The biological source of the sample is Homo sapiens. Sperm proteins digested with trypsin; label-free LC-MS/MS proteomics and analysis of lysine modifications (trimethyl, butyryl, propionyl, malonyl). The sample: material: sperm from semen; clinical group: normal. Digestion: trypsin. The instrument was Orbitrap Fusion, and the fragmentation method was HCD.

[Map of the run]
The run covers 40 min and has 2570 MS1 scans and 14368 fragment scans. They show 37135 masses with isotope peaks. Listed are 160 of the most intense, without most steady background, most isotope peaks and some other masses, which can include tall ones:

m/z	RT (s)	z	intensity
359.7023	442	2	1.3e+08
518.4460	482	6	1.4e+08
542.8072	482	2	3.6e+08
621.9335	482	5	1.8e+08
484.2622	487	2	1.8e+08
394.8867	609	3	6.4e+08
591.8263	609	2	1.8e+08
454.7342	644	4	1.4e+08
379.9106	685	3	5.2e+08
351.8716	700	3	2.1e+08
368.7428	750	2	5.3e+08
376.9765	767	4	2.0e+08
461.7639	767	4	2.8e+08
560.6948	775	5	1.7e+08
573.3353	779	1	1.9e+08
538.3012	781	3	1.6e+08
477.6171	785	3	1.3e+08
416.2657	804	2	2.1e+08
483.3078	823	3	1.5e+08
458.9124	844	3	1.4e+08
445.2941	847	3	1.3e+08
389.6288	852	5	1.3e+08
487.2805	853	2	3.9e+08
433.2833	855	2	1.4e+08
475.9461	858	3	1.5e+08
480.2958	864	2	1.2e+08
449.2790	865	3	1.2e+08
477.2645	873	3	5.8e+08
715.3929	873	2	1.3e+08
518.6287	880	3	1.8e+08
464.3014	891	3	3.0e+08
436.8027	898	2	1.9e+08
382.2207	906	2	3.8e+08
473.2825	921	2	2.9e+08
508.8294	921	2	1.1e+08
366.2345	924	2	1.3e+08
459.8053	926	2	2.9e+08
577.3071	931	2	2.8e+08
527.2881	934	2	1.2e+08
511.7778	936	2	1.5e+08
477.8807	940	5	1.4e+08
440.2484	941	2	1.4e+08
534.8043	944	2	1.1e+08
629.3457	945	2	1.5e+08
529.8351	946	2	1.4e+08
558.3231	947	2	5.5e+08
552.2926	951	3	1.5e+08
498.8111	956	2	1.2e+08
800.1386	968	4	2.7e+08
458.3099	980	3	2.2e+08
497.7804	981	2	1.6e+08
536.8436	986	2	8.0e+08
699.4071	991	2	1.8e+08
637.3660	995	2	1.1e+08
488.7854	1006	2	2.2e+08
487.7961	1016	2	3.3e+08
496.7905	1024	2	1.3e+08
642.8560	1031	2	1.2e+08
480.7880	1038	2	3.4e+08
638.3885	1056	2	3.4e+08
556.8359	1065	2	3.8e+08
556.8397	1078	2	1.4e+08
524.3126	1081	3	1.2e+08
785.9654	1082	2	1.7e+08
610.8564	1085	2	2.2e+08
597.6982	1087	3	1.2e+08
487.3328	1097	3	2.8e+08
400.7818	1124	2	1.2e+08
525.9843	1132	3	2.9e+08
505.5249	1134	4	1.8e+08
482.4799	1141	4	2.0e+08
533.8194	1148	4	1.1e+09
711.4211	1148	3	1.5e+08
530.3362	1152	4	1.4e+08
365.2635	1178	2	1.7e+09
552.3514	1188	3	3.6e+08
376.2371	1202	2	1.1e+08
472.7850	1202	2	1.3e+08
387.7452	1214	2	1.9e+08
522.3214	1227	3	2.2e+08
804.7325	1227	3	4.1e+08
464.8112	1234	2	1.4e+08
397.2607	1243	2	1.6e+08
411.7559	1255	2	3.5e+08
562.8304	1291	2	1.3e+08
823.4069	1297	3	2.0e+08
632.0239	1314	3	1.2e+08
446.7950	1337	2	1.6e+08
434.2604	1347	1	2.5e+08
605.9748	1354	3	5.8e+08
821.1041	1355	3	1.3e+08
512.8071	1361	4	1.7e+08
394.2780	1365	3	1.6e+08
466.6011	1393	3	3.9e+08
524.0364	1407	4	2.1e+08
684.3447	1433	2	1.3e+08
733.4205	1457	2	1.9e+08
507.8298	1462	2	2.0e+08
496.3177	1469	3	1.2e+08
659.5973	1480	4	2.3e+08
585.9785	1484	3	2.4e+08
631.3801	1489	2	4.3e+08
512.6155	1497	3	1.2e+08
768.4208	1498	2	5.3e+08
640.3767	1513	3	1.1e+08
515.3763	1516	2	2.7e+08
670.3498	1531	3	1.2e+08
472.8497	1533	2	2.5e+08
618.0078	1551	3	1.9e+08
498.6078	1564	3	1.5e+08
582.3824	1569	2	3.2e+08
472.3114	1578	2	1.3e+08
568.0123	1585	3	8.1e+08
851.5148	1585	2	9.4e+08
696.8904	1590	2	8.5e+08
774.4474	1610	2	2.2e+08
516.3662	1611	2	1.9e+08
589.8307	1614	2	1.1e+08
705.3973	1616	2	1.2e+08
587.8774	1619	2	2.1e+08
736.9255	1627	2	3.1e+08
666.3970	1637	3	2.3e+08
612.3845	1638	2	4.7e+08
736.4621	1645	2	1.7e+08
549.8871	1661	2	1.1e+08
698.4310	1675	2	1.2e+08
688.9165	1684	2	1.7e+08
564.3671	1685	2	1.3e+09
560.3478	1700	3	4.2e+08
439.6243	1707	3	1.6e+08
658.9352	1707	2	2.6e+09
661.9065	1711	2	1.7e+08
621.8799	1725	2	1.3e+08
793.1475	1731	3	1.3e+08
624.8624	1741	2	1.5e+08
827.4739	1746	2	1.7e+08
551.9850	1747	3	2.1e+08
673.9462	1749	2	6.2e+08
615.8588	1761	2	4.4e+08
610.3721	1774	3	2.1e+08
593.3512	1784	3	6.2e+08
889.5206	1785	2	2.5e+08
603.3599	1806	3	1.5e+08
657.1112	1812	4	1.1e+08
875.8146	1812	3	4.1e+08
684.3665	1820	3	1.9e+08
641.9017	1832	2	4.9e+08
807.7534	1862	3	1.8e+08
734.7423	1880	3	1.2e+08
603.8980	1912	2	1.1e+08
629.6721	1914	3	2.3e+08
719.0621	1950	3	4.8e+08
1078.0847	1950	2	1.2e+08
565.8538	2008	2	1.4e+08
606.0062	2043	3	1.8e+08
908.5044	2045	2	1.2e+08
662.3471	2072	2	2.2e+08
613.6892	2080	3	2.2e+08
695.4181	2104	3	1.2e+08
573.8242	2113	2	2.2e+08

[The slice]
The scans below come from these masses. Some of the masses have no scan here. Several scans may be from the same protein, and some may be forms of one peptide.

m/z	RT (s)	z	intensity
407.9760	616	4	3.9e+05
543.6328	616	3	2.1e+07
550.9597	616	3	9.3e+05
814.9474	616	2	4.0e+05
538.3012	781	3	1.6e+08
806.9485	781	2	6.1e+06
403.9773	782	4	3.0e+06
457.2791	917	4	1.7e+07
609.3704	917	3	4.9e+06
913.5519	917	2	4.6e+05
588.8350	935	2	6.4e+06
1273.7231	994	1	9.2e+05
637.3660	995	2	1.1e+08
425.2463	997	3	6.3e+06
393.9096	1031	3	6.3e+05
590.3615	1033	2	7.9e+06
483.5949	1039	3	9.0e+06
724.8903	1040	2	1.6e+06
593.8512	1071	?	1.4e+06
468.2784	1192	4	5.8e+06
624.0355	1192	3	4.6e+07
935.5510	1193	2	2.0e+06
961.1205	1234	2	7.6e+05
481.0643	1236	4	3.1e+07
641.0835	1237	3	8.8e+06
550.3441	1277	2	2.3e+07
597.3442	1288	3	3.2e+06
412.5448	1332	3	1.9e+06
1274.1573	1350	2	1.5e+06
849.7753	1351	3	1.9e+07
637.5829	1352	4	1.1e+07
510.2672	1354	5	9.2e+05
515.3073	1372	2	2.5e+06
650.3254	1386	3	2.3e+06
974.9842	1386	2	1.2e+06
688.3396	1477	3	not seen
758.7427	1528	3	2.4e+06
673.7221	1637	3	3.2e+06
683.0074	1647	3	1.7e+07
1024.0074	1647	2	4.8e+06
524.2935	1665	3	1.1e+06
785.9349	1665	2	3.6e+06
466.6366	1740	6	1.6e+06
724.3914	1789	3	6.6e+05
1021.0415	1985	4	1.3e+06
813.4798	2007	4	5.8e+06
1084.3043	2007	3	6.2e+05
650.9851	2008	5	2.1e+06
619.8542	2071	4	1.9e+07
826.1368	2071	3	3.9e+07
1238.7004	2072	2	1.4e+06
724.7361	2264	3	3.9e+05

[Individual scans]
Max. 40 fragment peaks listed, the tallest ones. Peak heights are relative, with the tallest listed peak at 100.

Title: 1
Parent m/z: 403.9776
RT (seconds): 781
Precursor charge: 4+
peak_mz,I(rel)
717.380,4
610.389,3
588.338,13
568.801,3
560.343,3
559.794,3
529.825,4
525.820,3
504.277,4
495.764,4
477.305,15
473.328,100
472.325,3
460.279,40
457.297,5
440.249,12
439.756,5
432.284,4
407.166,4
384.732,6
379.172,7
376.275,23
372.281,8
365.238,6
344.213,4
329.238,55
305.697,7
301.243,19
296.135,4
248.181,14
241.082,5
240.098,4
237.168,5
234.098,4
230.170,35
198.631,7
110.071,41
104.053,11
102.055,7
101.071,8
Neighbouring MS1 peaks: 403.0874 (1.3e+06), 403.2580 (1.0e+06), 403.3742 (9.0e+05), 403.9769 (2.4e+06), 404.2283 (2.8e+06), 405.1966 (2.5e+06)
Call: (tmt)-VMQEQGTHPK(tmt)
Probability correct: 0.99
Source protein: Myosin-9 (MYH9, P35579)
Peak identities: imm(Q) = 101.071, imm(E) = 102.055, imm(M) = 104.053, imm(H) = 110.071, tag ion = 230.170, y2++ = 237.168, internal GTH = 296.135, a1 = 301.243, y3++ = 305.697, b1 = 329.238, y1 = 376.275, y5++ = 384.732, a2 = 432.284, y6-H2O++ = 439.756, y6-NH3++ = 440.249, b2 = 460.279, y2 = 473.328, y7-H2O++ = 504.277, a3 = 560.343, y8-NH3++ = 568.801, b3 = 588.338, y3 = 610.389, b4 = 717.380

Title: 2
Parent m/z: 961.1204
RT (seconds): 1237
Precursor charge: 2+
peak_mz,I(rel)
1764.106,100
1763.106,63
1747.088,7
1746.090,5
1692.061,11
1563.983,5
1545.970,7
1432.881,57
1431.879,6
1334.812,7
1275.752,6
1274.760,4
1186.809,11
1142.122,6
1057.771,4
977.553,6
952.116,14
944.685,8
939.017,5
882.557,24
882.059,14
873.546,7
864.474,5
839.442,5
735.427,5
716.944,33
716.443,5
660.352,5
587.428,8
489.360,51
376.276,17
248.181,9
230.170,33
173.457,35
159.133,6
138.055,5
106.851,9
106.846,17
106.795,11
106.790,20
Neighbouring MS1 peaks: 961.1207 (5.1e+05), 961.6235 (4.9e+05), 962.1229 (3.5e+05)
Call: (tmt)-K(tmt)K(tmt)LEMDLK(tmt)
Probability correct: 0.99
Source protein: Myosin-9 (MYH9, P35579)
Peak identities: tag ion = 230.170, y1 = 376.276, y2 = 489.360, b1 = 587.428, b6++ = 716.944, y4 = 735.427, y5 = 864.474, b2 = 944.685, prec-H2O++ = 952.116, y6 = 977.553, b3 = 1057.771, b4 = 1186.809, y7 = 1334.812, b6 = 1432.881, b7 = 1545.970

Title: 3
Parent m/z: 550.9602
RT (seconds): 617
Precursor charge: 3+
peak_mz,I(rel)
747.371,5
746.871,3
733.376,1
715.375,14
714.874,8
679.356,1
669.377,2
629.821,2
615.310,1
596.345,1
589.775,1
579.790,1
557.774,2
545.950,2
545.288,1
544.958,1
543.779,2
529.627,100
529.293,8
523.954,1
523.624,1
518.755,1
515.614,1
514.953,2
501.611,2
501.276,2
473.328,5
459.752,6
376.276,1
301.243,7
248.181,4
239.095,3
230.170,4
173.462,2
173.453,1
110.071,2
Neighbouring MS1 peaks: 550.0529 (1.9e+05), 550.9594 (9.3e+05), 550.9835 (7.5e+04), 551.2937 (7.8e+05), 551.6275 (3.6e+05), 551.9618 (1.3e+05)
Call: unidentified

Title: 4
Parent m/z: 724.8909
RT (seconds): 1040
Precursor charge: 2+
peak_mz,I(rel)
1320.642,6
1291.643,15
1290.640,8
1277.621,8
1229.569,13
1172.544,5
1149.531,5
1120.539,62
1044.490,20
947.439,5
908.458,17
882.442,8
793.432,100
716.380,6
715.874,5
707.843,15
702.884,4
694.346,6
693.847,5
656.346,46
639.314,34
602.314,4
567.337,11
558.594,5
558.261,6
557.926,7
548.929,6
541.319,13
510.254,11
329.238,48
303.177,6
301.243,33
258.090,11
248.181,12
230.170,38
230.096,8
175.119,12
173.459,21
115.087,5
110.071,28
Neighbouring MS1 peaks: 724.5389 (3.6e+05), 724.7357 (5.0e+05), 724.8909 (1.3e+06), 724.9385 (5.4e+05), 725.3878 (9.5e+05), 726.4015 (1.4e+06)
Call: (tmt)-VPDDPEHLAAR
Probability correct: 0.99
Source protein: Lambda-crystallin homolog (CRYL1, Q9Y2S2)
Peak identities: imm(H) = 110.071, y1 = 175.119, tag ion = 230.170, a1 = 301.243, b1 = 329.238, b7++ = 510.254, b3 = 541.319, y5 = 567.337, b9++ = 602.314, b4 = 656.346, prec-NH3++ = 716.380, y7 = 793.432, b6 = 882.442, y8 = 908.458, y10 = 1120.539

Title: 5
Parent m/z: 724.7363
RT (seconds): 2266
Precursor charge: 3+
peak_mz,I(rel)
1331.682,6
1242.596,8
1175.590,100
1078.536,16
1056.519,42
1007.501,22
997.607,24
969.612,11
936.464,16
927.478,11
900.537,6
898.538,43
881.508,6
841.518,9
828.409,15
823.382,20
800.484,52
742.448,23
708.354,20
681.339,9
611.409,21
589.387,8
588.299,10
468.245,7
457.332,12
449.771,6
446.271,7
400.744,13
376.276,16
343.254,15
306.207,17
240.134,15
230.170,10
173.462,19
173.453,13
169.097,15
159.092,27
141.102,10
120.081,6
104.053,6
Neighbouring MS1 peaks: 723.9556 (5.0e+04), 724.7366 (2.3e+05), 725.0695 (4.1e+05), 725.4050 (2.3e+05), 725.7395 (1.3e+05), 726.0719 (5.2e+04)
Call: unknown

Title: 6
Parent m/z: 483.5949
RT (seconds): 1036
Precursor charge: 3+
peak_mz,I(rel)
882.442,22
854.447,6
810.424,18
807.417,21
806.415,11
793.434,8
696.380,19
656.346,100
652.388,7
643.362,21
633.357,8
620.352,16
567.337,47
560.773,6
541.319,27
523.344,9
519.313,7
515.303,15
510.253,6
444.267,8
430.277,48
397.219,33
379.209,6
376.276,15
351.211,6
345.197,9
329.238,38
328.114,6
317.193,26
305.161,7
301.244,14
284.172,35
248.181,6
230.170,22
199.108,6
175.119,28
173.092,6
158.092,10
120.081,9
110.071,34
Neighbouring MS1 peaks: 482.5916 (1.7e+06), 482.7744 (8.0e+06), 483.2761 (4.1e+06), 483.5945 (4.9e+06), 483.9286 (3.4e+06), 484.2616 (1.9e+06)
Same neutral mass as scan 4, in a different charge state and at about the same time. The peaks in common include that scan's b1, b3, b4, b6, b7++, y1, y5 and y7.
Call: (tmt)-VPDDPEHLAAR
Probability correct: 0.99
Source protein: Lambda-crystallin homolog (CRYL1, Q9Y2S2)
Peak identities: imm(H) = 110.071, y1-NH3 = 158.092, y1 = 175.119, tag ion = 230.170, y5++ = 284.172, a1 = 301.244, y3 = 317.193, internal PDD = 328.114, b1 = 329.238, y7++ = 397.219, y4 = 430.277, b7++ = 510.253, b3 = 541.319, y10++ = 560.773, y5 = 567.337, b4 = 656.346, y6 = 696.380, y7 = 793.434, a6 = 854.447, b6 = 882.442

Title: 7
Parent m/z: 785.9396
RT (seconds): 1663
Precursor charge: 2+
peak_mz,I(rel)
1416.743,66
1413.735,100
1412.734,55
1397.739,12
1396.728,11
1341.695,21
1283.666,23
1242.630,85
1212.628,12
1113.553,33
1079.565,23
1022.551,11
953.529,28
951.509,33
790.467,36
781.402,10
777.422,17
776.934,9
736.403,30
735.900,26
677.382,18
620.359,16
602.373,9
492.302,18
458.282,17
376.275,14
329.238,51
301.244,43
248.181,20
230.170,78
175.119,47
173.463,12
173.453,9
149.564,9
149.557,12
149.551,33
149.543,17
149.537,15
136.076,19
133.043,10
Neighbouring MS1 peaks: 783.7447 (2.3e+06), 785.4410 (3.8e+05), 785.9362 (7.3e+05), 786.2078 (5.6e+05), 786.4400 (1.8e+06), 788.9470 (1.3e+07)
Call: (tmt)-VYQGLYC(cam)VAIR
Probability correct: 0.90
Source protein: 26S proteasome non-ATPase regulatory subunit 6 (PSMD6, Q15008)
Peak identities: imm(C(cam)) = 133.043, imm(Y) = 136.076, y1 = 175.119, tag ion = 230.170, a1 = 301.244, b1 = 329.238, b2 = 492.302, b3 = 620.359, b4 = 677.382, prec-H2O++ = 776.934, prec-NH3++ = 777.422, y6 = 781.402, b5 = 790.467, y8 = 951.509, b6 = 953.529, y9 = 1079.565, b7 = 1113.553, b8 = 1212.628, y10 = 1242.630, b9 = 1283.666

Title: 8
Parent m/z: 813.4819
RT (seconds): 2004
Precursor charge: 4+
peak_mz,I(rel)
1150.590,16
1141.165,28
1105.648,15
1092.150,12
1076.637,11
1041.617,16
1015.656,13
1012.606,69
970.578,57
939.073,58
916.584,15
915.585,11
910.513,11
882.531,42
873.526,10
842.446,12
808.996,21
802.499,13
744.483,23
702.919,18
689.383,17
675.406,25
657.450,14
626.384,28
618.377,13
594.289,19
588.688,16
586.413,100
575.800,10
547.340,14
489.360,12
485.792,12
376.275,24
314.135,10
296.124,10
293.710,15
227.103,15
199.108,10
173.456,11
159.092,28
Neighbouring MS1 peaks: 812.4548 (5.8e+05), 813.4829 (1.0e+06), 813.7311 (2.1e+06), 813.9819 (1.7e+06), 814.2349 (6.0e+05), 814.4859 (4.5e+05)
Call: (tmt)-ESK(tmt)K(tmt)EDLVFIFWAPESAPLK(tmt)
Probability correct: 0.99
Source protein: Cofilin-1 (CFL1, P23528) (or a close relative)
Peak identities: imm(W) = 159.092, internal PE-CO = 199.108, internal PE = 227.103, y3++ = 293.710, internal PES-H2O = 296.124, internal PES = 314.135, y1 = 376.275, y7++ = 485.792, y2 = 489.360, y3 = 586.413, b9+++ = 588.688, b10+++ = 626.384, y4 = 657.450, b11+++ = 675.406, b6++ = 702.919, y5 = 744.483, b8++ = 808.996, y6 = 873.526, b9++ = 882.531, b10++ = 939.073, y7 = 970.578, b11++ = 1012.606, y8 = 1041.617, b12++ = 1105.648, b13++ = 1141.165

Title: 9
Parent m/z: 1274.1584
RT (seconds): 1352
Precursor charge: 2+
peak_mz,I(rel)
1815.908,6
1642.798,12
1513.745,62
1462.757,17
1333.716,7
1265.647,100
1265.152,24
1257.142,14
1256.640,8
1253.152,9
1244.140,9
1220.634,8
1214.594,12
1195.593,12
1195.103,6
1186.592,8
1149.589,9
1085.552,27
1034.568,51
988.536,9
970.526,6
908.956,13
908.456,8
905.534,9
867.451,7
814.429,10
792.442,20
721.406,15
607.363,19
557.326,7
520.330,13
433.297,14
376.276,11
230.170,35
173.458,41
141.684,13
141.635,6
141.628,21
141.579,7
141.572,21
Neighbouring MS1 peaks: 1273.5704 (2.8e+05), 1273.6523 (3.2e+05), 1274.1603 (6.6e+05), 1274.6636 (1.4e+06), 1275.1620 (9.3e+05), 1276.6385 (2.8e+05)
Call: (tmt)-QAQQERDELADEIANSSGK(tmt)
Probability correct: 0.99
Source protein: Myosin-9 (MYH9, P35579)
Peak identities: tag ion = 230.170, y1 = 376.276, y2 = 433.297, y3 = 520.330, b3 = 557.326, y4 = 607.363, y5 = 721.406, y6 = 792.442, b5 = 814.429, y14++ = 867.451, y7 = 905.534, b6 = 970.526, y8 = 1034.568, b7 = 1085.552, y9 = 1149.589, b8 = 1214.594, y10 = 1220.634, prec-H2O++ = 1265.152, prec-NH3++ = 1265.647, y11 = 1333.716, y12 = 1462.757, b11 = 1513.745, b12 = 1642.798

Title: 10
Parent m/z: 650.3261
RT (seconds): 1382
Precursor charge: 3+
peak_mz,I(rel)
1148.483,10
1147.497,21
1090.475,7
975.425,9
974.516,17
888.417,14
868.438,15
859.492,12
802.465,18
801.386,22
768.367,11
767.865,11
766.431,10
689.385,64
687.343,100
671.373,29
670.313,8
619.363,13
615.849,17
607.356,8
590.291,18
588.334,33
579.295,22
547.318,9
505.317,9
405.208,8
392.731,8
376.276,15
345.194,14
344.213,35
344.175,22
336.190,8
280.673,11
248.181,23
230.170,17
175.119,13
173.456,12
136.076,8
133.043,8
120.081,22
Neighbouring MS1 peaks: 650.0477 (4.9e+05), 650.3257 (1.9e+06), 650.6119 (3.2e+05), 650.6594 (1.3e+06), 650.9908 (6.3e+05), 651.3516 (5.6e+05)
Call: (tmt)-NPFTLGDSSNPGQTER
Probability correct: 0.99
Source protein: Zinc finger protein ZPR1 (ZPR1, O75312)
Peak identities: imm(F) = 120.081, y1 = 175.119, tag ion = 230.170, y6++ = 344.175, b1 = 344.213, y3 = 405.208, b3 = 588.334, y5 = 590.291, y6-NH3 = 670.313, b4-H2O = 671.373, y6 = 687.343, b4 = 689.385, y7 = 801.386, b5 = 802.465, b6 = 859.492, y8 = 888.417, b7 = 974.516, y10 = 1090.475, y11 = 1147.497

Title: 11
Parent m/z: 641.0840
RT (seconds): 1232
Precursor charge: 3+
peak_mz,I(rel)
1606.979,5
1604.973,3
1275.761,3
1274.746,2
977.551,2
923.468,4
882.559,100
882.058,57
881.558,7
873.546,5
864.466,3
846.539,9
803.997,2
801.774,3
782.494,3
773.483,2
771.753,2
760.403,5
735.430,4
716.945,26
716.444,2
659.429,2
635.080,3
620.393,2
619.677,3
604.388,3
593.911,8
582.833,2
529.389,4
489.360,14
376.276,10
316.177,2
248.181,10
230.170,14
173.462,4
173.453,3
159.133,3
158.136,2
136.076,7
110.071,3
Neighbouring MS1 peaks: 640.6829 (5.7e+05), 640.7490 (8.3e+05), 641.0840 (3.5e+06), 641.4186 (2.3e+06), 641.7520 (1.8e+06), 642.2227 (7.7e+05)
The same neutral mass as scan 2, in a different charge state and at about the same time. The peaks in common include scan 2's b6++, y1, y2, y4, y5 and y6.
Call: (tmt)-K(tmt)K(tmt)LEMDLK(tmt)
Probability correct: 0.99
Source protein: Myosin-9 (MYH9, P35579)
Peak identities: tag ion = 230.170, y1 = 376.276, y2 = 489.360, b3++ = 529.389, b4++ = 593.911, y3 = 604.388, prec-H2O+++ = 635.080, b5++ = 659.429, b6++ = 716.945, y4 = 735.430, b7++ = 773.483, y5 = 864.466, y6 = 977.551

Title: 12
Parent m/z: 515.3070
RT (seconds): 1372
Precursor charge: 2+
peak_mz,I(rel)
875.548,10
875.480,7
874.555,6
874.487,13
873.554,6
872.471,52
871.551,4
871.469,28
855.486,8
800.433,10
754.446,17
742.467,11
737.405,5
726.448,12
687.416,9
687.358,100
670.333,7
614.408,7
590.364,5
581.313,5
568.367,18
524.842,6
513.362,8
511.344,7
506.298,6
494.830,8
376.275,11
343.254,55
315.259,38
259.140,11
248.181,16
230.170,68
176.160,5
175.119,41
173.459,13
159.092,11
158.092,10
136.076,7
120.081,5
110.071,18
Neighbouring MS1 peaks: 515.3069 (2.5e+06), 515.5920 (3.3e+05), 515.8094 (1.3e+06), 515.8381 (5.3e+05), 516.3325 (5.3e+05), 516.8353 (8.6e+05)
Call: (tmt)-LPAGWTR
Probability correct: 0.98
Source protein: WD repeat-containing protein 81 (WDR81, Q562E7)
Peak identities: y1-NH3 = 158.092, imm(W) = 159.092, y1 = 175.119, tag ion = 230.170, y2-NH3 = 259.140, a1 = 315.259, b1 = 343.254, prec-H2O++ = 506.298, b3 = 511.344, b4 = 568.367, y6-NH3 = 670.333, y6 = 687.358, a5 = 726.448, b5 = 754.446, b6 = 855.486
Likely interfering peptide: (tmt)-LGITQLR, charge 2, m/z 515.34; its peaks: b3 = 513.362, b4 = 614.408, y6 = 687.416, b5 = 742.467

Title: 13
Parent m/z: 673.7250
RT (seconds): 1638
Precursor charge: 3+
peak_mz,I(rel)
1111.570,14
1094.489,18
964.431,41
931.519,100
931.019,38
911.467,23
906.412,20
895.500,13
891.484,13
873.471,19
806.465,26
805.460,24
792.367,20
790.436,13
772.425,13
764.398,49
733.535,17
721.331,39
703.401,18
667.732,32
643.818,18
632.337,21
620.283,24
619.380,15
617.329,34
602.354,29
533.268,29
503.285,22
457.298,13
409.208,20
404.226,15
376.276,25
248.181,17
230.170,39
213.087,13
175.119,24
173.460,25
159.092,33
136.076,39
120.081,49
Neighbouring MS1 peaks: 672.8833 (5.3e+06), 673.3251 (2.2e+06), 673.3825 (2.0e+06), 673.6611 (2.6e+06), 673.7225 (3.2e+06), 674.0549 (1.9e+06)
Call: none found

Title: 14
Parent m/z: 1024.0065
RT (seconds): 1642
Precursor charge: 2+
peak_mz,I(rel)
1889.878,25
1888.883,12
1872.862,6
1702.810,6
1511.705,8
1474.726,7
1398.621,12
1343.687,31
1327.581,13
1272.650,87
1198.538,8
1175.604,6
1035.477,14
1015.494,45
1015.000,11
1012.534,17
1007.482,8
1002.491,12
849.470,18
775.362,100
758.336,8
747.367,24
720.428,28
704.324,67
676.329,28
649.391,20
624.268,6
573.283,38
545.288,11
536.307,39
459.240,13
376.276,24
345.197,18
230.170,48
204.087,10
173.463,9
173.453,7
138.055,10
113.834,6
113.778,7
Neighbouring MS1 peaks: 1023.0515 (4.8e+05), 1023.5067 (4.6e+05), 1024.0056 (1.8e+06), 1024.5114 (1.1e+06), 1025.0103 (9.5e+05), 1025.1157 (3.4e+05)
Call: (tmt)-DNNMAPYYEALC(cam)K(tmt)
Probability correct: 0.99
Source protein: 26S proteasome non-ATPase regulatory subunit 6 (PSMD6, Q15008)
Peak identities: tag ion = 230.170, b1 = 345.197, y1 = 376.276, b2 = 459.240, y2 = 536.307, a3 = 545.288, b3 = 573.283, internal PYYEA = 624.268, y3 = 649.391, a4 = 676.329, b4 = 704.324, y4 = 720.428, a5 = 747.367, b5-NH3 = 758.336, b5 = 775.362, y5 = 849.470, a7 = 1007.482, y6 = 1012.534, prec-H2O++ = 1015.000, prec-NH3++ = 1015.494, b7 = 1035.477, y7 = 1175.604, b8 = 1198.538, y8 = 1272.650, b9 = 1327.581, y9 = 1343.687, b10 = 1398.621, y10 = 1474.726, b11 = 1511.705, y12 = 1702.810

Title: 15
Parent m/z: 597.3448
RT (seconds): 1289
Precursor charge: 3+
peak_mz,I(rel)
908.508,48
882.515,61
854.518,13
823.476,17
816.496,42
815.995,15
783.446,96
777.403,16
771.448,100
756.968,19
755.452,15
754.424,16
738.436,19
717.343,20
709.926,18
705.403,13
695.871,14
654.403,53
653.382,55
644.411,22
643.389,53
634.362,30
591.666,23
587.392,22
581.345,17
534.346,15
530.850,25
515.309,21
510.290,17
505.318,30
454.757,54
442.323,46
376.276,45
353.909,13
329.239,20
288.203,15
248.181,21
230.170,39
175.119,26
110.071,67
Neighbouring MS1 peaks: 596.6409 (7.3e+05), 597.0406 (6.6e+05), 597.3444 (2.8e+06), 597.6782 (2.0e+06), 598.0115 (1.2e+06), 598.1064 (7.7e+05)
Call: (tmt)-VIPDEVHQNQILR
Probability correct: 0.99
Source protein: Cilia- and flagella-associated protein 144 (CFAP144, A6NL82)
Peak identities: imm(H) = 110.071, y1 = 175.119, tag ion = 230.170, y2 = 288.203, b1 = 329.239, b2 = 442.323, y7++ = 454.757, b7++ = 510.290, prec-NH3+++ = 591.666, y5 = 643.389, b4 = 654.403, y6-NH3 = 754.424, a5 = 755.452, y6 = 771.448, b5 = 783.446, a6 = 854.518, b6 = 882.515, y7 = 908.508

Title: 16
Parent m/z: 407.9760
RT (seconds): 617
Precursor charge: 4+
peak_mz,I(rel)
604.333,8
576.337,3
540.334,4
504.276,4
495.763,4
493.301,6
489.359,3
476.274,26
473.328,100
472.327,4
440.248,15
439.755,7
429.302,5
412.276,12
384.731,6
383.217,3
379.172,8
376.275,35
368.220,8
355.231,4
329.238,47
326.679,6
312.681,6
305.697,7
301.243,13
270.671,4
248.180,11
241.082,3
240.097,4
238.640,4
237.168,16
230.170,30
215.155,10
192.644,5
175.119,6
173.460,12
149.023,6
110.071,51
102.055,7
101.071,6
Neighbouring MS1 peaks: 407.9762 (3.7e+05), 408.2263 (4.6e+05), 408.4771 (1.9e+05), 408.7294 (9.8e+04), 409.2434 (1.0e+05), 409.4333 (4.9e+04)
Relative to scan 1, this peptide measures about 15.99 Da heavier. Shared peaks include that scan's b1, y1, y2, y2++, y3++ and y5++. Moved by the same mass: scan 1's b2 to 476.274, b3 to 604.333.
Call: (tmt)-VM(ox)QEQGTHPK(tmt)
Probability correct: 0.99
Source protein: Myosin-9 (MYH9, P35579)
Peak identities: imm(Q) = 101.071, imm(E) = 102.055, imm(H) = 110.071, tag ion = 230.170, y2++ = 237.168, a1 = 301.243, y3++ = 305.697, b1 = 329.238, y1 = 376.275, y5++ = 384.731, b2-CH4SO = 412.276, y6-H2O++ = 439.755, y6-NH3++ = 440.248, y2 = 473.328, b2 = 476.274, y7-H2O++ = 504.276, b3-CH4SO = 540.334, a3 = 576.337, b3 = 604.333

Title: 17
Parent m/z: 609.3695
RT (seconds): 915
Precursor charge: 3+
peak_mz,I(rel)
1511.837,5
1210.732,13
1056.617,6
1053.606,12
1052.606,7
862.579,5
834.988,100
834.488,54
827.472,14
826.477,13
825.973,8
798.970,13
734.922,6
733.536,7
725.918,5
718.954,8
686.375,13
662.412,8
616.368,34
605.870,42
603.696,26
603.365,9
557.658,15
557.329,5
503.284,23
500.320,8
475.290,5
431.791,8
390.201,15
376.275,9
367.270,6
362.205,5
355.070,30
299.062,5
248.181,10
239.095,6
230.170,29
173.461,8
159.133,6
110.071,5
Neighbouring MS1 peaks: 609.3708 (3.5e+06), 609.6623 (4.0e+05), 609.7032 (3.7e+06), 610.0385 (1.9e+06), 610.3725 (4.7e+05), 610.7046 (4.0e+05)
Call: (tmt)-C(cam)IIPNHEK(tmt)K(tmt)
Probability correct: 0.99
Source protein: Myosin-9 (MYH9, P35579)
Peak identities: imm(H) = 110.071, tag ion = 230.170, a1 = 362.205, y2++ = 367.270, y1 = 376.275, b1 = 390.201, y3++ = 431.791, a2 = 475.290, y4++ = 500.320, b2 = 503.284, prec-H2O+++ = 603.365, prec-NH3+++ = 603.696, y6++ = 605.870, b3 = 616.368, y7++ = 662.412, y8++ = 718.954, b8++ = 725.918, y2 = 733.536, b5 = 827.472, y3 = 862.579, y6 = 1210.732

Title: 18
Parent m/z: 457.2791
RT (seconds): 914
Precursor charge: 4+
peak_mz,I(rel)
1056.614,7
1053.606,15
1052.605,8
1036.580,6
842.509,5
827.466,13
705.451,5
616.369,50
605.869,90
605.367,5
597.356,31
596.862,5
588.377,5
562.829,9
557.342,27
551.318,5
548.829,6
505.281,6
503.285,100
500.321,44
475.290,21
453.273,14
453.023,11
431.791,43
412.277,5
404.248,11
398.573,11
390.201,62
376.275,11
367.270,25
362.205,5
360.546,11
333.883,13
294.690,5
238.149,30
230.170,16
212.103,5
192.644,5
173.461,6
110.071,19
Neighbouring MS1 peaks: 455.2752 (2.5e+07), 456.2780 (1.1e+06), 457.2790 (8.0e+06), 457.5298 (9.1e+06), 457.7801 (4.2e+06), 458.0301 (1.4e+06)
Same neutral mass as scan 17, at another charge and at about the same time. The peaks in common include scan 17's b2, b3, b5, y1, y2++, y3++, y4++ and y6++.
Call: (tmt)-C(cam)IIPNHEK(tmt)K(tmt)
Probability correct: 0.99
Source protein: Myosin-9 (MYH9, P35579)
Peak identities: imm(H) = 110.071, internal PN = 212.103, tag ion = 230.170, y4+++ = 333.883, a1 = 362.205, y2++ = 367.270, y1 = 376.275, b1 = 390.201, y6+++ = 404.248, y3++ = 431.791, prec-NH3++++ = 453.023, prec-NH3++++ 13C = 453.273, a2 = 475.290, y4++ = 500.321, b2 = 503.285, y5-NH3++ = 548.829, y5++ = 557.342, a3 = 588.377, y6-H2O++ = 596.862, y6-NH3++ = 597.356, y6++ = 605.869, b3 = 616.369, b5 = 827.466

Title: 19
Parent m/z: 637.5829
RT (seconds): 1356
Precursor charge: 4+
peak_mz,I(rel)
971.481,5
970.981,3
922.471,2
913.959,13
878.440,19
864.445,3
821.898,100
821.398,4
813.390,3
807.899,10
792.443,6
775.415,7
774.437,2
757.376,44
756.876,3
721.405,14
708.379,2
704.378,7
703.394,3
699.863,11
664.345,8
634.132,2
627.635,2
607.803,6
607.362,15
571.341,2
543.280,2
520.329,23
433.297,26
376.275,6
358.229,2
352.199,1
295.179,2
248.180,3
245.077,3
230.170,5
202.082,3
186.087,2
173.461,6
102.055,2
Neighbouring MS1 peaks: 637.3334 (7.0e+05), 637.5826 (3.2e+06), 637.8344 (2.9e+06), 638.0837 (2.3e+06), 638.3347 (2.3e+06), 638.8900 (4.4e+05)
Same neutral mass as scan 9, at another charge and at about the same time. The peaks in common include that scan's y1, y2, y3, y4, y5 and y6.
Call: (tmt)-QAQQERDELADEIANSSGK(tmt)
Probability correct: 0.99
Source protein: Myosin-9 (MYH9, P35579)
Peak identities: imm(E) = 102.055, internal AN = 186.087, internal NS = 202.082, tag ion = 230.170, internal DE = 245.077, y4-H2O++ = 295.179, y5-H2O++ = 352.199, b1 = 358.229, y1 = 376.275, y2 = 433.297, y3 = 520.329, b7++ = 543.280, y4 = 607.362, b8++ = 607.803, b9++ = 664.345, b10++ = 699.863, y5-H2O = 703.394, y5-NH3 = 704.378, y5 = 721.405, b11++ = 757.376, y6-H2O = 774.437, y6-NH3 = 775.415, y6 = 792.443, b12-NH3++ = 813.390, b12++ = 821.898, b13++ = 878.440, b14++ = 913.959, b15++ = 970.981, b15++ 13C = 971.481

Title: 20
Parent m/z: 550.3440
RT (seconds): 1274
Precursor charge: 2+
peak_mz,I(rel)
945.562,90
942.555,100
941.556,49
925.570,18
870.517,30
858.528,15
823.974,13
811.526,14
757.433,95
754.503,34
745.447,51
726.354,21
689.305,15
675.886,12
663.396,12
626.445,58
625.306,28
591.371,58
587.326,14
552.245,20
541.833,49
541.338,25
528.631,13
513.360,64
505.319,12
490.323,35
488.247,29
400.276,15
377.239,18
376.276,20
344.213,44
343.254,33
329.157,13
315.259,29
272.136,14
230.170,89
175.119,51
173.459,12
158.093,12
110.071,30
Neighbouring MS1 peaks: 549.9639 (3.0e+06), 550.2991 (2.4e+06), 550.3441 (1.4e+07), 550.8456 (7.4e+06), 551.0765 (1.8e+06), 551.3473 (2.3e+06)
Call: (tmt)-IGLIQGNR
Probability correct: 0.99
Source protein: ATP-dependent 6-phosphofructokinase, muscle type (PFKM, P08237)
Peak identities: y1-NH3 = 158.093, y1 = 175.119, tag ion = 230.170, y2-NH3 = 272.136, a1 = 315.259, y3-NH3 = 329.157, b1 = 343.254, b2 = 400.276, b3 = 513.360, prec-H2O++ = 541.338, prec-NH3++ = 541.833, y5 = 587.326, b4 = 626.445, b5 = 754.503, y7 = 757.433, b6 = 811.526, b7 = 925.570

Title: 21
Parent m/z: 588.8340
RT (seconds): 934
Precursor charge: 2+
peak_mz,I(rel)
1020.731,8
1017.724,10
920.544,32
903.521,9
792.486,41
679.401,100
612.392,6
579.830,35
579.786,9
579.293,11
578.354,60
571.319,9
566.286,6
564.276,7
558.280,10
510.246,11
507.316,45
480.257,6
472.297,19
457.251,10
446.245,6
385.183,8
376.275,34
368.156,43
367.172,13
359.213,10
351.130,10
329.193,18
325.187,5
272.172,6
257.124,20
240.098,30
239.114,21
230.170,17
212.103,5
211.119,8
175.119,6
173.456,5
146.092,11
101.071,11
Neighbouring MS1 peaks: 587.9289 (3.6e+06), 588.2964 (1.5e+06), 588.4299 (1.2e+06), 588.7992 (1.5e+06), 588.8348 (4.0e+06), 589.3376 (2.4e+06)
Call: QQQLTAMK(tmt)
Probability correct: 0.99
Source protein: Myosin-9 (MYH9, P35579) (or a close relative)
Peak identities: a1 = 101.071, tag ion = 230.170, b2-H2O = 239.114, b2-NH3 = 240.098, b2 = 257.124, b3-H2O = 367.172, b3-NH3 = 368.156, y1 = 376.275, b3 = 385.183, b4-H2O = 480.257, y2 = 507.316, y3 = 578.354, prec-H2O++ = 579.830, y4 = 679.401, y5 = 792.486, y6-NH3 = 903.521, y6 = 920.544

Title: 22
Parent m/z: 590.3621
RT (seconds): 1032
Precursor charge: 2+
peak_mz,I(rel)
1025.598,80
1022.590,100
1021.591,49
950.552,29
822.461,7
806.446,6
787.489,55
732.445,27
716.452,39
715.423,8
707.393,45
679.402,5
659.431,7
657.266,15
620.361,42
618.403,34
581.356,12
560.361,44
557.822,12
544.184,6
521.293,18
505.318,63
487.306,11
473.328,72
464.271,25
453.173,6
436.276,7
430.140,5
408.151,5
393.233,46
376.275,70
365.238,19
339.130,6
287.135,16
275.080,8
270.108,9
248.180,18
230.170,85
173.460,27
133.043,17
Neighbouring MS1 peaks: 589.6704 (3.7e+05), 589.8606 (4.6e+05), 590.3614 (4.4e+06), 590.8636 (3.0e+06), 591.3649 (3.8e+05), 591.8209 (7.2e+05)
Call: (tmt)-YAGVSPK(tmt)
Probability correct: 0.99
Source protein: A disintegrin and metalloproteinase with thrombospondin motifs 1 (ADAMTS1, Q9UHI8)
Peak identities: tag ion = 230.170, a1 = 365.238, y1 = 376.275, b1 = 393.233, a2 = 436.276, b2 = 464.271, y2 = 473.328, b3 = 521.293, y3 = 560.361, prec-H2O++ = 581.356, b4 = 620.361, y4 = 659.431, a5 = 679.402, b5 = 707.393, y5 = 716.452, y6 = 787.489

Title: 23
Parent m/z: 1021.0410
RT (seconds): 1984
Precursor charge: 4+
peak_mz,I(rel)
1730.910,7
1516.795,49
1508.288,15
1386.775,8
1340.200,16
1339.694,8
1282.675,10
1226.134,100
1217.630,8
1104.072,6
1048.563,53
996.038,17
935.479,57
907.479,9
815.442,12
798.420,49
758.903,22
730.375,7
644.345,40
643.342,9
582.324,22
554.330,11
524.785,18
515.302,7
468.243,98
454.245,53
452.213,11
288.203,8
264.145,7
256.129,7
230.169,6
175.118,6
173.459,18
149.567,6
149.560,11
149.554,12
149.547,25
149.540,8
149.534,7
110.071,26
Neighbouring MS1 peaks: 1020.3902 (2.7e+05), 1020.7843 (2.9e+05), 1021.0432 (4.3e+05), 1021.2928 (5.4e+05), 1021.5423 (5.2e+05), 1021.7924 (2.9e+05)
Call: (tmt)-DGIEPGHIPGTVNIPFTDFLSQEGLEK(tmt)SPEEIR isolated at M+1
Probability correct: 0.99
Source protein: 3-mercaptopyruvate sulfurtransferase (MPST, P25325)
Peak identities: imm(H) = 110.071, y1 = 175.118, tag ion = 230.169, internal PGT = 256.129, y2 = 288.203, b7++ = 468.243, b3 = 515.302, b8++ = 524.785, internal PGTVNI = 582.324, y5 = 643.342, b4 = 644.345, y6 = 730.375, b13++ = 758.903, b6 = 798.420, b14++ = 815.442, a7 = 907.479, b7 = 935.479, y15++ = 996.038, b8 = 1048.563, y17++ = 1104.072, y19-NH3++ = 1217.630, y19++ = 1226.134, y20++ = 1282.675, y21++ = 1339.694, y21++ 13C = 1340.200, y10 = 1386.775, y25-NH3++ = 1508.288, b13 = 1516.795, y13 = 1730.910

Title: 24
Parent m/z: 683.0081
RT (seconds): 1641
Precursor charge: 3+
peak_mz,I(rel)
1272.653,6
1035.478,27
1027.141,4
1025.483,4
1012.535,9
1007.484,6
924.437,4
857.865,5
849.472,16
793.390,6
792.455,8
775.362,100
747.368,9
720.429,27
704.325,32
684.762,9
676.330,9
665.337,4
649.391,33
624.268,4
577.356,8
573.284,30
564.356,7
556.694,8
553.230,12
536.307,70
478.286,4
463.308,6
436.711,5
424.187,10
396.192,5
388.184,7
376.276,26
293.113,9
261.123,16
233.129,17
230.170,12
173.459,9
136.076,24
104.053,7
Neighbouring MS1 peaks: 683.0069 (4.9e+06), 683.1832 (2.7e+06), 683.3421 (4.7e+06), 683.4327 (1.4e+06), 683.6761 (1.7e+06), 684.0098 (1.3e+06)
Same neutral mass as scan 14, at another charge and at about the same time. Recurring here: that scan's b7, y1, y2, y3, y4, y5, y6 and y8.
Call: (tmt)-DNNMAPYYEALC(cam)K(tmt)
Probability correct: 0.99
Source protein: 26S proteasome non-ATPase regulatory subunit 6 (PSMD6, Q15008)
Peak identities: imm(M) = 104.053, imm(Y) = 136.076, tag ion = 230.170, internal PY-CO = 233.129, internal PY = 261.123, internal YE = 293.113, y1 = 376.276, internal PYY = 424.187, y2 = 536.307, internal PYYE = 553.230, b3 = 573.284, internal PYYEA = 624.268, y3 = 649.391, a4 = 676.330, b4 = 704.325, y4 = 720.429, a5 = 747.368, b5 = 775.362, y5 = 849.472, a7 = 1007.484, y6 = 1012.535, b7 = 1035.478, y8 = 1272.653

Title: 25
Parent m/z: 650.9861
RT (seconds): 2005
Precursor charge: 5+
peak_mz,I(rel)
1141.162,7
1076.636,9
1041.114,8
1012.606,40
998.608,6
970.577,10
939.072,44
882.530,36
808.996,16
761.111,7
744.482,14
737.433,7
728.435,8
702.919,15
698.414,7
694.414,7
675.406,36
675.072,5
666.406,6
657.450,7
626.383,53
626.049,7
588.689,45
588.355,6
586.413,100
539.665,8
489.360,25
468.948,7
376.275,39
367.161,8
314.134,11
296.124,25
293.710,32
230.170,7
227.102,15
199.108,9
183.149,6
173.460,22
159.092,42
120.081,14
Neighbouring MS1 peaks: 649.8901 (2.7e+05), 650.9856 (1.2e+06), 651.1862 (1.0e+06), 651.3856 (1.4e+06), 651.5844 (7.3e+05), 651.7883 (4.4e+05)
The same neutral mass as scan 8, at another charge and at about the same time. The peaks in common include scan 8's b13++, y1, y2, y3, y3++, y4, y5 and y7.
Call: (tmt)-ESK(tmt)K(tmt)EDLVFIFWAPESAPLK(tmt)
Probability correct: 0.99
Source protein: Cofilin-1 (CFL1, P23528) (or a close relative)
Peak identities: imm(F) = 120.081, imm(W) = 159.092, internal PE-CO = 199.108, internal PE = 227.102, tag ion = 230.170, y3++ = 293.710, internal PES-H2O = 296.124, internal PES = 314.134, y1 = 376.275, b6+++ = 468.948, y2 = 489.360, b8+++ = 539.665, y3 = 586.413, b9+++ = 588.689, b10+++ = 626.383, y4 = 657.450, b11+++ = 675.406, b6++ = 702.919, b12+++ = 737.433, y5 = 744.482, b13+++ = 761.111, b8++ = 808.996, b9++ = 882.530, b10++ = 939.072, y7 = 970.577, b11++ = 1012.606, b13++ = 1141.162

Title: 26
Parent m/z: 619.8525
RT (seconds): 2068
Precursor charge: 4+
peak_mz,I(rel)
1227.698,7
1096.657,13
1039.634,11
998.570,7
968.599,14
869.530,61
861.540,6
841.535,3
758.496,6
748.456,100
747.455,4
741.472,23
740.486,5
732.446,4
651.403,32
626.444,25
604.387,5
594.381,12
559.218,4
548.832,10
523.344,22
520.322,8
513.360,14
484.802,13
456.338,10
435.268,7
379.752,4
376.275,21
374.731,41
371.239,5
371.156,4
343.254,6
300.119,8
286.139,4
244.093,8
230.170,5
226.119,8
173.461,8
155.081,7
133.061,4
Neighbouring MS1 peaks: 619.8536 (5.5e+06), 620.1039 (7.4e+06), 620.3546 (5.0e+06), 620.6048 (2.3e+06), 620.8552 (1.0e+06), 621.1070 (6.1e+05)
Call: (tmt)-IIGLDQVAGMSETALPGAFK(tmt)
Probability correct: 0.99
Source protein: Myosin-9 (MYH9, P35579)
Peak identities: internal PG = 155.081, internal PGA = 226.119, tag ion = 230.170, internal DQ = 244.093, internal GLD = 286.139, b1 = 343.254, y5++ = 374.731, y1 = 376.275, b2 = 456.338, b3 = 513.360, y2 = 523.344, y3 = 594.381, b4 = 626.444, y4 = 651.403, b5 = 741.472, y5 = 748.456, a6 = 841.535, y6 = 861.540, b6 = 869.530, b7 = 968.599, b8 = 1039.634, b9 = 1096.657, b10 = 1227.698

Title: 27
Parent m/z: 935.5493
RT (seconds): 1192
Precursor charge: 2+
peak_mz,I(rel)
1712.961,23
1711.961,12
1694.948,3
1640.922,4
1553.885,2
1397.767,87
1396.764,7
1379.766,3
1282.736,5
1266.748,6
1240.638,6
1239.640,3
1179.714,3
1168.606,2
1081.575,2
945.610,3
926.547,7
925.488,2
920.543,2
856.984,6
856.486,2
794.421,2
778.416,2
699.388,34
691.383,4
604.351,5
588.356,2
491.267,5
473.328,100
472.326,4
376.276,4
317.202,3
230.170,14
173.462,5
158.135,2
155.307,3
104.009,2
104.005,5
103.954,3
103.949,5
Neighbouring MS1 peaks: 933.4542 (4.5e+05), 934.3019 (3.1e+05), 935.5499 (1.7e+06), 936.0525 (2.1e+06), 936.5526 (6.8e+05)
Call: (tmt)-SSSISSFK(tmt)DPK(tmt)
Probability correct: 0.99
Source protein: Plastin-2 (LCP1, P13796)
Peak identities: tag ion = 230.170, b1 = 317.202, y1 = 376.276, y2 = 473.328, b3 = 491.267, y3 = 588.356, b4 = 604.351, b5 = 691.383, b9++ = 699.388, b6 = 778.416, b7 = 925.488, prec-H2O++ = 926.547, y4 = 945.610, y6 = 1179.714, y7 = 1266.748, b8 = 1282.736, b9-H2O = 1379.766, b9 = 1397.767, y10 = 1553.885

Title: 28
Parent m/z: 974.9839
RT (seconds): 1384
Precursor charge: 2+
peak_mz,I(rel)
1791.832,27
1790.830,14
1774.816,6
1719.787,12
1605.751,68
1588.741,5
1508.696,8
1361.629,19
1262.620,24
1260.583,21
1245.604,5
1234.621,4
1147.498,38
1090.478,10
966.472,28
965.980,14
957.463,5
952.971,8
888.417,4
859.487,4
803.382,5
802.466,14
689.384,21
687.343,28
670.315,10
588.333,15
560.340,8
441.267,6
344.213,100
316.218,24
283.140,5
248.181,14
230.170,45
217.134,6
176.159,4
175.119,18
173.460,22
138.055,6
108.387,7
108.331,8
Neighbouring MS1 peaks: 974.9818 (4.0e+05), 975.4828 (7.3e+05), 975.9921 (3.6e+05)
The same neutral mass as scan 10, at another charge and at about the same time. Shared peaks include scan 10's b4, b5, b6, y1, y6, y8, y10 and y11.
Call: (tmt)-NPFTLGDSSNPGQTER
Probability correct: 0.99
Source protein: Zinc finger protein ZPR1 (ZPR1, O75312)
Peak identities: y1 = 175.119, tag ion = 230.170, internal PGQ = 283.140, a1 = 316.218, b1 = 344.213, b2 = 441.267, a3 = 560.340, b3 = 588.333, y6-NH3 = 670.315, y6 = 687.343, b4 = 689.384, b5 = 802.466, y15++ = 803.382, b6 = 859.487, y8 = 888.417, prec-H2O++ = 965.980, prec-NH3++ = 966.472, y10 = 1090.478, y11 = 1147.498, a10 = 1234.621, b10-NH3 = 1245.604, y12 = 1260.583, b10 = 1262.620, y13 = 1361.629, y14 = 1508.696, y15 = 1605.751

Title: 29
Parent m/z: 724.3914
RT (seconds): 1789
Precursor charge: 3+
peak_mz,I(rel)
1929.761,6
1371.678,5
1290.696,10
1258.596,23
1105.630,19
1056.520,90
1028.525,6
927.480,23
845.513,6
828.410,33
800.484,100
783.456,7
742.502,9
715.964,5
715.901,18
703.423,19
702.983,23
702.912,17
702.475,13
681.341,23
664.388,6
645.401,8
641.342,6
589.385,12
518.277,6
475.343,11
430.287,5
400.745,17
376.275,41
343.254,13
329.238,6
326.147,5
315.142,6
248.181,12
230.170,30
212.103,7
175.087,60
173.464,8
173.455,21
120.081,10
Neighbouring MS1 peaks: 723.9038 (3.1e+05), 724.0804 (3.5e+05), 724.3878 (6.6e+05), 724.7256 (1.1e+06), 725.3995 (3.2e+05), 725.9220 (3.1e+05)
Call: no confident match

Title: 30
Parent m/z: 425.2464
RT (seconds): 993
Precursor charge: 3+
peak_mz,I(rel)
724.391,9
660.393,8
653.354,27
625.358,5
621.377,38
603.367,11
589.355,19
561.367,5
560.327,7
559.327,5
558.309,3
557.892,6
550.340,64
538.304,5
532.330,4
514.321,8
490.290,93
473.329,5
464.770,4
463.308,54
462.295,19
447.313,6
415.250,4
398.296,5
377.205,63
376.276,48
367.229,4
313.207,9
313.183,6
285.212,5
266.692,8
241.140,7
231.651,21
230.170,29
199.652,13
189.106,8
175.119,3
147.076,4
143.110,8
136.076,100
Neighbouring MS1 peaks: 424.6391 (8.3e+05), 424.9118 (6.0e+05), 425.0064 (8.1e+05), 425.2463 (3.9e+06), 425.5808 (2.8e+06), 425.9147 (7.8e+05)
Call: (tmt)-M(ox)IYASSK(tmt)
Probability correct: 0.99
Source protein: Cofilin-1 (CFL1, P23528) (or a close relative)
Peak identities: imm(Y) = 136.076, tag ion = 230.170, y1 = 376.276, b1 = 377.205, a2 = 462.295, y2 = 463.308, b2 = 490.290, y3-H2O = 532.330, y3 = 550.340, b3-CH4SO = 589.355, y4-H2O = 603.367, y4 = 621.377, a3 = 625.358, b3 = 653.354, b4-CH4SO = 660.393, b4 = 724.391

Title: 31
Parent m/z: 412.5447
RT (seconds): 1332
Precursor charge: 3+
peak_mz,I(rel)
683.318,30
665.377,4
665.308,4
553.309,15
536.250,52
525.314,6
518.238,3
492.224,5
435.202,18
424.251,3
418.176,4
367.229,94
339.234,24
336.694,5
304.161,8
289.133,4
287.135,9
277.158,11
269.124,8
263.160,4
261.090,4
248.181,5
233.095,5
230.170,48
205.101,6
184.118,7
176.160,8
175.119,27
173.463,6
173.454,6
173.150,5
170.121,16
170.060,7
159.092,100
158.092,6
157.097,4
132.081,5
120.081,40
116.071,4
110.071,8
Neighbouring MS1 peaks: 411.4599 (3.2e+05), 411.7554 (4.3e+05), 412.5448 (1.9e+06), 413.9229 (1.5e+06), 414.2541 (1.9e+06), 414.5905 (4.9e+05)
Call: (tmt)-HWFTMER
Probability correct: 0.99
Source protein: V-type proton ATPase subunit S1 (ATP6AP1, Q15904)
Peak identities: imm(H) = 110.071, imm(F) = 120.081, y1-NH3 = 158.092, imm(W) = 159.092, y1 = 175.119, b1++ = 184.118, internal TM-CO = 205.101, tag ion = 230.170, internal TM = 233.095, internal ME = 261.090, b2++ = 277.158, y2-NH3 = 287.135, y2 = 304.161, a1 = 339.234, b1 = 367.229, y3-NH3 = 418.176, y3 = 435.202, y4-H2O = 518.238, a2 = 525.314, y4 = 536.250, b2 = 553.309, y5-H2O = 665.308, y5 = 683.318

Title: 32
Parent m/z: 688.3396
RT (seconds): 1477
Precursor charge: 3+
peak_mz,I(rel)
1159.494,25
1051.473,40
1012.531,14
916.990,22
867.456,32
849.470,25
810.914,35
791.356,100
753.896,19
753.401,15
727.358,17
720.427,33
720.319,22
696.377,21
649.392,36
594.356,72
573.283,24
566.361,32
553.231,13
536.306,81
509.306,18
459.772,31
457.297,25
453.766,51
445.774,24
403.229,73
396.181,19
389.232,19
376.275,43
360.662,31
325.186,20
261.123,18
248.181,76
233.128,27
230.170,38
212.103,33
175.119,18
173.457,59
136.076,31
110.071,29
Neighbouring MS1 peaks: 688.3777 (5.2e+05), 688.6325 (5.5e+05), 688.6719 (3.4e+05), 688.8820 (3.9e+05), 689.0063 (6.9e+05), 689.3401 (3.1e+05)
Compared with scan 24, the neutral mass is about 15.99 Da heavier. Shared peaks include that scan's b3, y1, y2, y3, y4, y5 and y6. Moved by the same mass: that scan's b4 to 720.319, b5 to 791.356, b7 to 1051.473.
Call: (tmt)-DNNM(ox)APYYEALC(cam)K(tmt)
Probability correct: 0.99
Source protein: 26S proteasome non-ATPase regulatory subunit 6 (PSMD6, Q15008)
Peak identities: imm(Y) = 136.076, tag ion = 230.170, y1 = 376.275, y2 = 536.306, internal PYYE = 553.231, b3 = 573.283, y3 = 649.392, b4 = 720.319, y4 = 720.427, b5-CH4SO = 727.358, b5 = 791.356, y5 = 849.470, y6 = 1012.531, b7 = 1051.473

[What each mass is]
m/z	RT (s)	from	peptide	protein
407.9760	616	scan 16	(tmt)-VM(ox)QEQGTHPK(tmt)	MYH9
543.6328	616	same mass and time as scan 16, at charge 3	(tmt)-VM(ox)QEQGTHPK(tmt)	MYH9
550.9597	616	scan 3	unknown	-
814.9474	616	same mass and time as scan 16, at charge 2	(tmt)-VM(ox)QEQGTHPK(tmt)	MYH9
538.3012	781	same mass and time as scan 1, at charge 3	(tmt)-VMQEQGTHPK(tmt)	MYH9
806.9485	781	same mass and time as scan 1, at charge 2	(tmt)-VMQEQGTHPK(tmt)	MYH9
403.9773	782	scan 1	(tmt)-VMQEQGTHPK(tmt)	MYH9
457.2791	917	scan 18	(tmt)-C(cam)IIPNHEK(tmt)K(tmt)	MYH9
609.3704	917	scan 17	(tmt)-C(cam)IIPNHEK(tmt)K(tmt)	MYH9
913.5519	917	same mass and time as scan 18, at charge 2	(tmt)-C(cam)IIPNHEK(tmt)K(tmt)	MYH9
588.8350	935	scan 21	QQQLTAMK(tmt)	MYH9 (or a close relative)
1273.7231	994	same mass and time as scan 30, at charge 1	(tmt)-M(ox)IYASSK(tmt)	CFL1 (or a close relative)
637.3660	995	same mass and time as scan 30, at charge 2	(tmt)-M(ox)IYASSK(tmt)	CFL1 (or a close relative)
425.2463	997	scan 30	(tmt)-M(ox)IYASSK(tmt)	CFL1 (or a close relative)
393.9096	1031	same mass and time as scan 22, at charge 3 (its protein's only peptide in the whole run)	(tmt)-YAGVSPK(tmt)	ADAMTS1 (rests on one peptide)
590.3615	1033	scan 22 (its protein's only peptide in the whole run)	(tmt)-YAGVSPK(tmt)	ADAMTS1 (rests on one peptide)
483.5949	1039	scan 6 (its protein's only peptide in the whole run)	(tmt)-VPDDPEHLAAR	CRYL1 (rests on one peptide)
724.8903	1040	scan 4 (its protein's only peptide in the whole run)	(tmt)-VPDDPEHLAAR	CRYL1 (rests on one peptide)
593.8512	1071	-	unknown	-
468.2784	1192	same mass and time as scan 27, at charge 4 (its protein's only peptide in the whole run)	(tmt)-SSSISSFK(tmt)DPK(tmt)	LCP1 (rests on one peptide)
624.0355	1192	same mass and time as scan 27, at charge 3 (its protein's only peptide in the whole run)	(tmt)-SSSISSFK(tmt)DPK(tmt)	LCP1 (rests on one peptide)
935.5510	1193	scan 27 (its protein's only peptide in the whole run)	(tmt)-SSSISSFK(tmt)DPK(tmt)	LCP1 (rests on one peptide)
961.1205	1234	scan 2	(tmt)-K(tmt)K(tmt)LEMDLK(tmt)	MYH9
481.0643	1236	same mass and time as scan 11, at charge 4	(tmt)-K(tmt)K(tmt)LEMDLK(tmt)	MYH9
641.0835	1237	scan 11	(tmt)-K(tmt)K(tmt)LEMDLK(tmt)	MYH9
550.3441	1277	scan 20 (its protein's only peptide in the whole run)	(tmt)-IGLIQGNR	PFKM (rests on one peptide)
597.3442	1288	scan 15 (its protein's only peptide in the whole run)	(tmt)-VIPDEVHQNQILR	CFAP144 (rests on one peptide)
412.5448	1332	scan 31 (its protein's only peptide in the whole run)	(tmt)-HWFTMER	ATP6AP1 (rests on one peptide)
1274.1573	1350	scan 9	(tmt)-QAQQERDELADEIANSSGK(tmt)	MYH9
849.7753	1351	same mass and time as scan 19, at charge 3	(tmt)-QAQQERDELADEIANSSGK(tmt)	MYH9
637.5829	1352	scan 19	(tmt)-QAQQERDELADEIANSSGK(tmt)	MYH9
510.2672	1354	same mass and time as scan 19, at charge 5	(tmt)-QAQQERDELADEIANSSGK(tmt)	MYH9
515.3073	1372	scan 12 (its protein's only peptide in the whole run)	(tmt)-LPAGWTR	WDR81 (rests on one peptide)
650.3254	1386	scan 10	(tmt)-NPFTLGDSSNPGQTER	ZPR1
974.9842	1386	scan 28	(tmt)-NPFTLGDSSNPGQTER	ZPR1
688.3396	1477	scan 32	(tmt)-DNNM(ox)APYYEALC(cam)K(tmt)	PSMD6
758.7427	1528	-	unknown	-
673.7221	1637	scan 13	unknown	-
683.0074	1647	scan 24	(tmt)-DNNMAPYYEALC(cam)K(tmt)	PSMD6
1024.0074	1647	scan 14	(tmt)-DNNMAPYYEALC(cam)K(tmt)	PSMD6
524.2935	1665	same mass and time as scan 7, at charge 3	(tmt)-VYQGLYC(cam)VAIR	PSMD6
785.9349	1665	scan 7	(tmt)-VYQGLYC(cam)VAIR	PSMD6
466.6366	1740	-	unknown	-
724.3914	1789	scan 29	unknown	-
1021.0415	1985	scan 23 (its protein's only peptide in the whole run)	(tmt)-DGIEPGHIPGTVNIPFTDFLSQEGLEK(tmt)SPEEIR isolated at M+1	MPST (rests on one peptide)
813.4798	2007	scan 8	(tmt)-ESK(tmt)K(tmt)EDLVFIFWAPESAPLK(tmt)	CFL1 (or a close relative)
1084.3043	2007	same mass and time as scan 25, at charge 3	(tmt)-ESK(tmt)K(tmt)EDLVFIFWAPESAPLK(tmt)	CFL1 (or a close relative)
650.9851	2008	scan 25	(tmt)-ESK(tmt)K(tmt)EDLVFIFWAPESAPLK(tmt)	CFL1 (or a close relative)
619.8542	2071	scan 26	(tmt)-IIGLDQVAGMSETALPGAFK(tmt)	MYH9
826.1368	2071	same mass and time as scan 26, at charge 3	(tmt)-IIGLDQVAGMSETALPGAFK(tmt)	MYH9
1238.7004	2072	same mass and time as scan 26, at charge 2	(tmt)-IIGLDQVAGMSETALPGAFK(tmt)	MYH9
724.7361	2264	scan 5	unknown	-

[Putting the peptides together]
- Scans 1, 2, 9, 11, 16, 17, 18, 19, 21 and 26: 6 peptides of Myosin-9 (MYH9, P35579). These scans cover residues 546-555, 618-637, 671-679, 803-810, 1613-1620 and 1698-1716 of its 1960 residues. 1 of the peptides could also come from a close relative.
- Scans 7, 14, 24 and 32: 2 peptides of 26S proteasome non-ATPase regulatory subunit 6 (PSMD6, Q15008). These scans cover residues 47-59 and 182-192 of its 389 residues.
- Scans 8, 25 and 30: 2 peptides of Cofilin-1 (CFL1, P23528). These scans cover residues 93-112 and 115-121 of its 166 residues. Each could also come from a close relative.